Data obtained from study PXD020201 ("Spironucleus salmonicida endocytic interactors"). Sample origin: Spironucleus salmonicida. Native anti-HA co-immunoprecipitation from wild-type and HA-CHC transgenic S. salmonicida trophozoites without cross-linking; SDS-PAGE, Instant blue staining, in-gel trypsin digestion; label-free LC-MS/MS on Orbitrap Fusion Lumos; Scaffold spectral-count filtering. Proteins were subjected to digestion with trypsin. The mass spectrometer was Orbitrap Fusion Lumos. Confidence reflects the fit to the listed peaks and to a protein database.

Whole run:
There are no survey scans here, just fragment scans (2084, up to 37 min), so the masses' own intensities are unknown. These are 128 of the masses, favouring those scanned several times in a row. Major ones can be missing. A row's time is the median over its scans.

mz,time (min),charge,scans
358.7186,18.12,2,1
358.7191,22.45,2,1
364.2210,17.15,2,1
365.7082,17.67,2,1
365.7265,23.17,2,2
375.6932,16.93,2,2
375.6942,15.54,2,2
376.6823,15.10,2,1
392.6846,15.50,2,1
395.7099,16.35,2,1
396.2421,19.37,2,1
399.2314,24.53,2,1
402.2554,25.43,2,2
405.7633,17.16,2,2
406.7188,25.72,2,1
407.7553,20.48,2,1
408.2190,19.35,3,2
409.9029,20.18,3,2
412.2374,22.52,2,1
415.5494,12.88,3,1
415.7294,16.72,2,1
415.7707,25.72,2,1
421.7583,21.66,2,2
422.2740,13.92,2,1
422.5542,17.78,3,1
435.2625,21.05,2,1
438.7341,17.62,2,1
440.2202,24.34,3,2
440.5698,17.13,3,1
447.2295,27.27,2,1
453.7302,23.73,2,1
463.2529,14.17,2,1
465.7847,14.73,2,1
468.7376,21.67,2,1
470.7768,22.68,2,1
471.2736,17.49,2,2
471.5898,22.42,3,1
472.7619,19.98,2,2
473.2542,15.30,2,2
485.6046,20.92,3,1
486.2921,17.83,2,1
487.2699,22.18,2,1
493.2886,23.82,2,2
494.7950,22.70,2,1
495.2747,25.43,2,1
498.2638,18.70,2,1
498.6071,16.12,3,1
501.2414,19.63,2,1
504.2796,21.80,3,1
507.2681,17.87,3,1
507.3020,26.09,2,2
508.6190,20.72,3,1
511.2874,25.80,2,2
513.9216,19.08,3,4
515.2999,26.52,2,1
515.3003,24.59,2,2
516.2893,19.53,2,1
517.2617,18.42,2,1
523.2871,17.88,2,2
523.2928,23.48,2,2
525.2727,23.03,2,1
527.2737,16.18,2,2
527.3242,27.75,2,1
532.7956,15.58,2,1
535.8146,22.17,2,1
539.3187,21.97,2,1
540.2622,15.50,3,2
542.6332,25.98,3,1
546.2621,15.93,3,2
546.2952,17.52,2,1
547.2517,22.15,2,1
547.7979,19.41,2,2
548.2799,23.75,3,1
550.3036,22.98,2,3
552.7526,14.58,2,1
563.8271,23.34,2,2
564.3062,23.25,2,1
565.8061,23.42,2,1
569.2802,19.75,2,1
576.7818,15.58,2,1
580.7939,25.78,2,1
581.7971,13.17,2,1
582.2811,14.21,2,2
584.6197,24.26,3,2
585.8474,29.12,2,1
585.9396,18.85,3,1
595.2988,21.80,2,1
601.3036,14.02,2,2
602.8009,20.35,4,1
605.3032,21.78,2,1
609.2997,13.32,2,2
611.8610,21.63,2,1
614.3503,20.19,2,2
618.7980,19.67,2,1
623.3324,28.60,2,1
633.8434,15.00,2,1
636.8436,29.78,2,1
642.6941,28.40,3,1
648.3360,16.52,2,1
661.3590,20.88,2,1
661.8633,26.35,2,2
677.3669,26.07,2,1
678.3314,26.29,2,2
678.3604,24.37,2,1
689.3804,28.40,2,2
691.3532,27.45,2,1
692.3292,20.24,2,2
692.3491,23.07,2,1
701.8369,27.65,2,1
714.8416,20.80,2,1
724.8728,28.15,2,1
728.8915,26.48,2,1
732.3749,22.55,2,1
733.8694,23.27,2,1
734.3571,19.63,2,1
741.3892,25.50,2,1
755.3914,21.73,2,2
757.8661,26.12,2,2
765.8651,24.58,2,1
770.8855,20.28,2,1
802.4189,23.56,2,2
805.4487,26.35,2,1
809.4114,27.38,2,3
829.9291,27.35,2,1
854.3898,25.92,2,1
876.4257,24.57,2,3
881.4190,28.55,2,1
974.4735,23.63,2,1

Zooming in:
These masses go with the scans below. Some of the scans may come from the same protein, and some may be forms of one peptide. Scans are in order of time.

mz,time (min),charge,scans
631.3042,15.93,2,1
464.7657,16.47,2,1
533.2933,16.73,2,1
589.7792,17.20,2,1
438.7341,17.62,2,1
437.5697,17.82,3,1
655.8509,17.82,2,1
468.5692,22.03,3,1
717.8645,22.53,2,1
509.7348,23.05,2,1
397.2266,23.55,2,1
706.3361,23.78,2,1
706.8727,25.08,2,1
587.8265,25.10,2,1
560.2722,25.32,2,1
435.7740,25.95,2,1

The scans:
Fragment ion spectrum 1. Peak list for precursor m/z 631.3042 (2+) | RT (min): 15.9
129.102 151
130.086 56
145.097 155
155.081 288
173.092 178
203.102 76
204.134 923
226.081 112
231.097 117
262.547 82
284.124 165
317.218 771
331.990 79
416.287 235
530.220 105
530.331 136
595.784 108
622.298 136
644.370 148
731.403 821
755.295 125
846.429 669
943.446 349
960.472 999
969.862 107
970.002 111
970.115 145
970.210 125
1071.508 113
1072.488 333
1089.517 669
Fragment assignments: 204.13 -> y_2+ +GK; 317.22 -> y_3+ +L; 416.29 -> y_4+ +V; 530.33 -> y_5+ +N; 644.37 -> y_6+ +N; 731.40 -> y_7+ +S; 846.43 -> y_8+ +D; 960.47 -> y_9+ +N; 1089.52 -> y_10+ +E; 595.78 -> y_11++ +T; 173.09 -> b_2+ +AT; 129.10 -> y_1-H2O+; 130.09 -> y_1-NH3+; 943.45 -> y_9-NH3+; 1071.51 -> y_10-H2O+; 1072.49 -> y_10-NH3+; 155.08 -> b_2-H2O+; 284.12 -> b_3-H2O+; 145.10 -> a_2+; 622.30 -> p-H2O++; 203.10 -> internal-TE-CO; 231.10 -> internal-TE
Peptide candidates: {"ATENDSNNVLGK": 0.99}

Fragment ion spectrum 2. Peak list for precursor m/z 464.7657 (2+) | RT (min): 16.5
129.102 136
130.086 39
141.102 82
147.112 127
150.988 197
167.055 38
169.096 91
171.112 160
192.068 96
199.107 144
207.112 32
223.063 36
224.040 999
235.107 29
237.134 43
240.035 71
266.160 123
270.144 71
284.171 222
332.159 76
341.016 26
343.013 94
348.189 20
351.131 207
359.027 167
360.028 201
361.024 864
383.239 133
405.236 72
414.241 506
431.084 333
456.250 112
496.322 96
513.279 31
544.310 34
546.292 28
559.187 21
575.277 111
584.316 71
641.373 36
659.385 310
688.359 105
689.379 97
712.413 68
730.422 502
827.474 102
Fragment assignments: 147.11 -> y_1+ +K; 284.17 -> y_2+ +H; 383.24 -> y_3+ +V; 496.32 -> y_4+ +I; 659.39 -> y_5+ +Y; 730.42 -> y_6+ +A; 827.47 -> y_7+ +P; 414.24 -> y_7++; 199.11 -> b_2+ +TP; 270.14 -> b_3+ +A; 546.29 -> b_5+ +YI; 129.10 -> y_1-H2O+; 130.09 -> y_1-NH3+; 266.16 -> y_2-H2O+; 171.11 -> a_2+; 456.25 -> p-NH3++; 332.16 -> internal-PAY; 348.19 -> internal-AYI; 513.28 -> internal-YIVH; 544.31 -> internal-PAYIV
Peptide candidates: {"TPAYIVHK": 0.99}

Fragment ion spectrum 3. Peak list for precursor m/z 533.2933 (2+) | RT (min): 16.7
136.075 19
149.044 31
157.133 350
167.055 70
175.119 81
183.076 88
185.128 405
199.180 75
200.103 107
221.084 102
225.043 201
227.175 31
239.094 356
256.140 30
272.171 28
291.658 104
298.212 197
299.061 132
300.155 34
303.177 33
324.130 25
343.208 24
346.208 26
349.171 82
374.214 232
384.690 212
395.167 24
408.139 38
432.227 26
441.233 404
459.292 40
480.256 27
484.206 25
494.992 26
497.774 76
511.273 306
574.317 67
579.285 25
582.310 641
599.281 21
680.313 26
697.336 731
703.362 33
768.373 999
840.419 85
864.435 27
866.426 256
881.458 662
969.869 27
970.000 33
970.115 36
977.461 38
Fragment assignments: 175.12 -> y_1+ +R; 303.18 -> y_2+ +Q; 374.21 -> y_3+ +A; 511.27 -> y_4+ +H; 582.31 -> y_5+ +A; 291.66 -> y_5++; 697.34 -> y_6+ +D; 349.17 -> y_6++; 768.37 -> y_7+ +A; 384.69 -> y_7++; 881.46 -> y_8+ +L; 441.23 -> y_8++; 497.77 -> y_9++ +L; 185.13 -> b_2+ +AL; 298.21 -> b_3+ +L; 680.31 -> y_6-NH3+; 864.44 -> y_8-NH3+; 432.23 -> y_8-H2O++; 157.13 -> a_2+; 199.18 -> internal-LL-CO; 227.18 -> internal-LL; 300.16 -> internal-LAD; 324.13 -> internal-DAH; 395.17 -> internal-ADAH
Peptide candidates: {"ALLADAHAQR": 0.99}
Likely also present: AQYEDIAQK (2+, m/z 533.26): 200.10 -> b_2+; 346.21 -> y_3+; 459.29 -> y_4+; 574.32 -> y_5+; 703.36 -> y_6+; 866.43 -> y_7+

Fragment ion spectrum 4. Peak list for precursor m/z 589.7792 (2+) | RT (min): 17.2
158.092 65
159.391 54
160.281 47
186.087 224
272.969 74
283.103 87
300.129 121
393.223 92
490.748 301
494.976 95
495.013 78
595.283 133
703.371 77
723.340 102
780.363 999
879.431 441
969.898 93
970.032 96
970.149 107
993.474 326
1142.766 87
Fragment assignments: 393.22 -> y_3+ +AFR; 595.28 -> y_5+ +SD; 723.34 -> y_6+ +Q; 780.36 -> y_7+ +G; 879.43 -> y_8+ +V; 993.47 -> y_9+ +N; 186.09 -> b_2+ +NA; 300.13 -> b_3+ +N; 283.10 -> b_3-NH3+; 158.09 -> a_2+
Peptide candidates: {"NANVGQSDAFR": 0.99}

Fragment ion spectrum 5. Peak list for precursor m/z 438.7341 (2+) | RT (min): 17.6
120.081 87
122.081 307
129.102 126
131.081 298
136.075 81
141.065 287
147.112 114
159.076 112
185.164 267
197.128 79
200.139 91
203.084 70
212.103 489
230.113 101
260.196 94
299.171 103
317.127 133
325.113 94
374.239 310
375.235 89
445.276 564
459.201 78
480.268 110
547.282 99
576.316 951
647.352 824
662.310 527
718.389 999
Fragment assignments: 147.11 -> y_1+ +K; 260.20 -> y_2+ +L; 374.24 -> y_3+ +N; 445.28 -> y_4+ +A; 576.32 -> y_5+ +M; 647.35 -> y_6+ +A; 718.39 -> y_7+ +A; 159.08 -> b_2+ +GT; 230.11 -> b_3+ +A; 129.10 -> y_1-H2O+; 141.07 -> b_2-H2O+; 212.10 -> b_3-H2O+; 131.08 -> a_2+; 203.08 -> internal-AM; 299.17 -> internal-ANL; 317.13 -> internal-MAN
Peptide candidates: {"GTAAMANLK": 0.99}

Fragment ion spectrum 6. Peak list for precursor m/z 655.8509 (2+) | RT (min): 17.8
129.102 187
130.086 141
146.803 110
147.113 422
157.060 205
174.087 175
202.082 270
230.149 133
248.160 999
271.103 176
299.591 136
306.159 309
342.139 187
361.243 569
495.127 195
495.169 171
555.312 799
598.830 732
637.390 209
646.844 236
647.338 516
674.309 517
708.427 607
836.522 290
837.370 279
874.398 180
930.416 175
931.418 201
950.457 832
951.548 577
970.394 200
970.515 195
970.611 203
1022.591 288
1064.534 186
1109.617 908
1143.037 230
Fragment assignments: 147.11 -> y_1+ +K; 248.16 -> y_2+ +T; 361.24 -> y_3+ +I; 637.39 -> y_5+ +YI; 708.43 -> y_6+ +A; 836.52 -> y_7+ +K; 951.55 -> y_8+ +D; 1022.59 -> y_9+ +A; 1109.62 -> y_10+ +S; 555.31 -> y_10++; 598.83 -> y_11++ +S; 202.08 -> b_2+ +NS; 674.31 -> b_7+; 837.37 -> b_8+ +Y; 950.46 -> b_9+ +I; 129.10 -> y_1-H2O+; 130.09 -> y_1-NH3+; 230.15 -> y_2-H2O+; 271.10 -> b_3-H2O+; 342.14 -> b_4-H2O+; 174.09 -> a_2+; 646.84 -> p-H2O++; 647.34 -> p-NH3++
Peptide candidates: {"NSSADKAYIITK": 0.99}

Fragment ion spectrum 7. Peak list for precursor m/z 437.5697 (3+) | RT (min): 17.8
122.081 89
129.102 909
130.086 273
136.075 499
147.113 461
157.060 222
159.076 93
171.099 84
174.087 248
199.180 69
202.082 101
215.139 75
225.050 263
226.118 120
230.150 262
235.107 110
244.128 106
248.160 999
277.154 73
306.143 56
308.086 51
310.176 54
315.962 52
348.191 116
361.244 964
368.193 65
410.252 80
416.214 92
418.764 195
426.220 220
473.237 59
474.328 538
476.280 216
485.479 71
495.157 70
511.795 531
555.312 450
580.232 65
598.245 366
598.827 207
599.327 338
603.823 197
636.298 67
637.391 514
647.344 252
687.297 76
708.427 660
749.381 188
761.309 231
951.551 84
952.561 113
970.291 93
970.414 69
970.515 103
The same neutral mass as scan 6, at another charge and at about the same time. Recurring here: that scan's y_1+, y_2+, y_3+, y_5+, y_6+, y_8+, y_10++ and y_11++.
Fragment assignments: 147.11 -> y_1+ +K; 248.16 -> y_2+ +T; 361.24 -> y_3+ +I; 474.33 -> y_4+ +I; 637.39 -> y_5+ +Y; 708.43 -> y_6+ +A; 418.76 -> y_7++ +K; 951.55 -> y_8+ +D; 476.28 -> y_8++; 511.80 -> y_9++ +A; 555.31 -> y_10++ +S; 598.83 -> y_11++ +S; 202.08 -> b_2+ +NS; 129.10 -> y_1-H2O+; 130.09 -> y_1-NH3+; 230.15 -> y_2-H2O+; 410.25 -> y_7-NH3++; 174.09 -> a_2+; 159.08 -> internal-SA; 215.14 -> internal-IT; 235.11 -> internal-AY; 244.13 -> internal-DK; 277.15 -> internal-YI; 348.19 -> internal-AYI; 136.08 -> imm Y
Peptide candidates: {"NSSADKAYIITK": 0.99}

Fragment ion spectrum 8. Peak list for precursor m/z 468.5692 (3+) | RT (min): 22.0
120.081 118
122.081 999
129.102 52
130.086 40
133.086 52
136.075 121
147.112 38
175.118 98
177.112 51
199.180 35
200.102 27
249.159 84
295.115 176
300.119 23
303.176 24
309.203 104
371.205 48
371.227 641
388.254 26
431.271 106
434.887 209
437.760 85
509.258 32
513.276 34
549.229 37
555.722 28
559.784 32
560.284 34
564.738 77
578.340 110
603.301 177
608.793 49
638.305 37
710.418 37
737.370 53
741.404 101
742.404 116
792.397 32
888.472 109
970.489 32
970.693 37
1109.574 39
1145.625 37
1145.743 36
Fragment assignments: 175.12 -> y_1+ +R; 303.18 -> y_2+ +Q; 431.27 -> y_3+ +K; 578.34 -> y_4+ +F; 741.40 -> y_5+ +Y; 371.21 -> y_5++; 888.47 -> y_6+ +F; 509.26 -> y_7++ +E; 559.78 -> y_8++ +T; 603.30 -> y_9++ +S; 434.89 -> y_10+++ +P; 120.08 -> imm F; 136.08 -> imm Y; 560.28 -> y_8++ isotope
Peptide candidates: {"TPSTEFYFKQR": 0.99}

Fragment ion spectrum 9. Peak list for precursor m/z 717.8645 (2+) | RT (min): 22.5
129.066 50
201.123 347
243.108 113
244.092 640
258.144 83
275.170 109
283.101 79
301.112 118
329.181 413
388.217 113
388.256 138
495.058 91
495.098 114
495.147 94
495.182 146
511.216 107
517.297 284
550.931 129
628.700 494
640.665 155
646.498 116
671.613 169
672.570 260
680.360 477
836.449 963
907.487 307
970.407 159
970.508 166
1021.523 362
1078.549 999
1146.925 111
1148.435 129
Fragment assignments: 275.17 -> y_2+ +QK; 388.26 -> y_3+ +L; 517.30 -> y_4+ +E; 680.36 -> y_5+ +Y; 836.45 -> y_7+ +GV; 907.49 -> y_8+ +A; 1021.52 -> y_9+ +N; 1078.55 -> y_10+ +G; 129.07 -> b_2+ +AG; 244.09 -> b_3+ +D; 258.14 -> y_2-NH3+; 511.22 -> b_6-NH3+; 243.11 -> internal-GNA
Peptide candidates: {"AGDIGNAGVYELQK": 0.99}

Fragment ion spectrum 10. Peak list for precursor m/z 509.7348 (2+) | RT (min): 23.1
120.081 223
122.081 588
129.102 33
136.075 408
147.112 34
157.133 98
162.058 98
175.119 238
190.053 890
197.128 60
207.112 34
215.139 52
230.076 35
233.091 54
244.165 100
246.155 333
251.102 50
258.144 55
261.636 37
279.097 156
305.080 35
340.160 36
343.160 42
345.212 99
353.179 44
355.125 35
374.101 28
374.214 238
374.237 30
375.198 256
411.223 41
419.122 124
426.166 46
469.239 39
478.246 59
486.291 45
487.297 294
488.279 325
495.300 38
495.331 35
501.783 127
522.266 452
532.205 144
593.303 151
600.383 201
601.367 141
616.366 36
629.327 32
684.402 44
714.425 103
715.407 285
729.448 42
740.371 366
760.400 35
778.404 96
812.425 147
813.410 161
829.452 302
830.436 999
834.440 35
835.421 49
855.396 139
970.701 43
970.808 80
Fragment assignments: 175.12 -> y_1+ +R; 522.27 -> y_4+ +PYS; 261.64 -> y_4++; 593.30 -> y_5+ +A; 740.37 -> y_6+ +F; 855.40 -> y_7+ +D; 279.10 -> b_2+ +YD; 426.17 -> b_3+ +F; 251.10 -> a_2+; 120.08 -> imm F; 136.08 -> imm Y
Peptide candidates: {"YDFAPYSR": 0.98}

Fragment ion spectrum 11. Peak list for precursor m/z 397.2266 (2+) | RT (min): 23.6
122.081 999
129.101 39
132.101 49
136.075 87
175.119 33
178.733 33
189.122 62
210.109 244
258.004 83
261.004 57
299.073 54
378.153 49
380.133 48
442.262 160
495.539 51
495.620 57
Fragment assignments: 132.10 -> y_1+ +L; 189.12 -> y_2+ +G; 442.26 -> b_4+; 136.08 -> imm Y
Peptide candidates: {"KLAEYGL": 0.98}

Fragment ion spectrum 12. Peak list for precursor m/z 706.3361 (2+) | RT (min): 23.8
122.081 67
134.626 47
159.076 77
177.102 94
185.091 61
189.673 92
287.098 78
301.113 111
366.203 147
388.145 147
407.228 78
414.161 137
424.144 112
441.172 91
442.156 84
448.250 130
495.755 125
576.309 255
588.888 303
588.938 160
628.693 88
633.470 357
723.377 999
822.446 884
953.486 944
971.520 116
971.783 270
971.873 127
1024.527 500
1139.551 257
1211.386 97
Fragment assignments: 448.25 -> y_4+; 576.31 -> y_5+ +Q; 723.38 -> y_6+ +F; 822.45 -> y_7+ +V; 953.49 -> y_8+ +M; 1024.53 -> y_9+ +A; 1139.55 -> y_10+ +D; 159.08 -> b_2+ +TG; 388.15 -> b_4+ +ND; 441.17 -> b_5-H2O+; 442.16 -> b_5-NH3+; 287.10 -> internal-GND; 301.11 -> internal-NDA
Peptide candidates: {"TGNDAMVFQSVSR": 0.99}

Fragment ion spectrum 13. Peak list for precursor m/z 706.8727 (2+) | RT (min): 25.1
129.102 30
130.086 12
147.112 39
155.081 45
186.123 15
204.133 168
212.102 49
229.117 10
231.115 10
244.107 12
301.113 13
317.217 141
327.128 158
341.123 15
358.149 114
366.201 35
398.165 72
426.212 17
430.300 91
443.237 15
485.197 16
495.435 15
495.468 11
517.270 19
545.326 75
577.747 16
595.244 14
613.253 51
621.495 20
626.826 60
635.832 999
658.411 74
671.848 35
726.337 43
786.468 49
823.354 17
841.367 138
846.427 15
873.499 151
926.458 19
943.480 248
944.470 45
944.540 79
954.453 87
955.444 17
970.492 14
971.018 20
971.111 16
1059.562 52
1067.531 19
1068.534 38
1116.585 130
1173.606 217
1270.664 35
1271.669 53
Fragment assignments: 147.11 -> y_1+ +K; 204.13 -> y_2+ +G; 317.22 -> y_3+ +L; 430.30 -> y_4+ +I; 545.33 -> y_5+ +D; 658.41 -> y_6+ +I; 786.47 -> y_7+ +Q; 873.50 -> y_8+ +S; 944.54 -> y_9+ +A; 1059.56 -> y_10+ +D; 1116.59 -> y_11+ +G; 1173.61 -> y_12+ +G; 1270.66 -> y_13+ +P; 635.83 -> y_13++; 129.10 -> y_1-H2O+; 130.09 -> y_1-NH3+; 186.12 -> y_2-H2O+; 626.83 -> y_13-H2O++; 155.08 -> internal-PG; 212.10 -> internal-PGG; 229.12 -> internal-ID; 301.11 -> internal-GGDA; 327.13 -> internal-PGGD; 398.17 -> internal-PGGDA; 485.20 -> internal-PGGDAS; 1271.67 -> y_13+ isotope
Peptide candidates: {"AAPGGDASQIDILGK": 0.99}

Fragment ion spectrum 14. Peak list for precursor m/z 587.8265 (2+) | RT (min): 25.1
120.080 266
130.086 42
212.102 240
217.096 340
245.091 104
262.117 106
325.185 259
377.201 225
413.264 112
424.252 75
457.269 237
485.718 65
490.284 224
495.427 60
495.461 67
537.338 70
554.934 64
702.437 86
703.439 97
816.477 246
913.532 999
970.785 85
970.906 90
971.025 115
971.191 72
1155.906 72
Fragment assignments: 377.20 -> y_3+ +TEK; 490.28 -> y_4+ +I; 702.44 -> y_6+ +IV; 816.48 -> y_7+ +N; 913.53 -> y_8+ +P; 457.27 -> y_8++; 262.12 -> b_2+ +FN; 130.09 -> y_1-NH3+; 245.09 -> b_2-NH3+; 212.10 -> internal-NP; 325.19 -> internal-PNI; 424.25 -> internal-PNIV; 537.34 -> internal-PNIVI; 120.08 -> imm F
Peptide candidates: {"FNPNIVITEK": 0.99}

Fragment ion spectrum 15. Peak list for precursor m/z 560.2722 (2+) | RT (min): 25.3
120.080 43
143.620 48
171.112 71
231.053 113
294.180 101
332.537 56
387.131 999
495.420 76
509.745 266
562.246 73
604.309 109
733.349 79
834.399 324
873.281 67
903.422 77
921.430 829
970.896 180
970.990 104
Fragment assignments: 294.18 -> y_2+ +FK; 604.31 -> y_4+ +FY; 733.35 -> y_5+ +E; 834.40 -> y_6+ +T; 921.43 -> y_7+ +S; 509.75 -> y_8++ +P; 903.42 -> y_7-H2O+; 171.11 -> a_2+; 562.25 -> internal-PSTEF; 120.08 -> imm F
Peptide candidates: {"TPSTEFYFK": 0.99}

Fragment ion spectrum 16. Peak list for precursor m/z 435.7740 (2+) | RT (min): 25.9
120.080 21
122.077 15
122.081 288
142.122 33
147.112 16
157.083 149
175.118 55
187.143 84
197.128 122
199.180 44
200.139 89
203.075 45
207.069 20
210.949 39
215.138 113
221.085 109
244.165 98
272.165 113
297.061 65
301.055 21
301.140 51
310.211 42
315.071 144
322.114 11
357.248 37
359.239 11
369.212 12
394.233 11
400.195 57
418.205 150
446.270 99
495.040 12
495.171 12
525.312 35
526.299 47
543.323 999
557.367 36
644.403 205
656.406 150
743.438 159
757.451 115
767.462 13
Fragment assignments: 175.12 -> y_1+ +R; 359.24 -> y_3+ +AL; 446.27 -> y_4+ +S; 543.32 -> y_5+ +P; 272.17 -> y_5++; 656.41 -> y_6+ +I; 757.45 -> y_7+ +T; 215.14 -> b_2+ +LT; 525.31 -> y_5-H2O+; 526.30 -> y_5-NH3+; 197.13 -> b_2-H2O+; 310.21 -> b_3-H2O+; 187.14 -> a_2+; 369.21 -> internal-IPSA
Peptide candidates: {"LTIPSALR": 0.99}

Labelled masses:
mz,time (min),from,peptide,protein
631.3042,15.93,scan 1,ATENDSNNVLGK,"Transcription factor, CAP family protein (V6LNE8)"
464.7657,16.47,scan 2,TPAYIVHK,Ribosomal protein L13 (V6LS08)
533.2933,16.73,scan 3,ALLADAHAQR,"Transcription factor, CAP family protein (V6LNE8)"
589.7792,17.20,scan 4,NANVGQSDAFR,Serine carboxypeptidase (V6LL70)
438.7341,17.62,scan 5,GTAAMANLK,Ribosomal protein L13 (V6LS08)
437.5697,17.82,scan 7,NSSADKAYIITK,"Transcription factor, CAP family protein (V6LNE8)"
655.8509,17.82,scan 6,NSSADKAYIITK,"Transcription factor, CAP family protein (V6LNE8)"
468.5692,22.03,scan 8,TPSTEFYFKQR,Serine carboxypeptidase (V6LL70)
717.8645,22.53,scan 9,AGDIGNAGVYELQK,T-complex protein 1 subunit gamma (V6LBA5)
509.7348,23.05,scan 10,YDFAPYSR,Serine carboxypeptidase (V6LL70)
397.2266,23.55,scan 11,KLAEYGL,Ribosomal protein L13 (V6LS08)
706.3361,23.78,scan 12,TGNDAMVFQSVSR,T-complex protein 1 subunit gamma (V6LBA5)
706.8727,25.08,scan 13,AAPGGDASQIDILGK,Serine carboxypeptidase (V6LL70)
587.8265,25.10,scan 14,FNPNIVITEK,T-complex protein 1 subunit gamma (V6LBA5)
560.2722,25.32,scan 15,TPSTEFYFK,Serine carboxypeptidase (V6LL70)
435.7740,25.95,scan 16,LTIPSALR,Ribosomal protein L13 (V6LS08)

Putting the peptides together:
- Scans 1, 3, 6 and 7: 3 peptides of Transcription factor, CAP family protein (SS50377_18553, V6LNE8). These scans cover residues 31-40, 85-96 and 138-149 of its 354 residues.
- Scans 2, 5, 11 and 16: 4 peptides of Ribosomal protein L13 (SS50377_12568, V6LS08). These scans cover residues 71-78, 91-99, 114-121 and 190-196 of its 196 residues.
- Scans 4, 8, 10, 13 and 15: 5 peptides of Serine carboxypeptidase (SS50377_15133, V6LL70). These scans cover residues 18-28, 72-86, 302-309 and 314-324 of its 464 residues.
- Scans 9, 12 and 14: 3 peptides of T-complex protein 1 subunit gamma (SS50377_18870, V6LBA5). These scans cover residues 281-290, 336-349 and 426-438 of its 526 residues.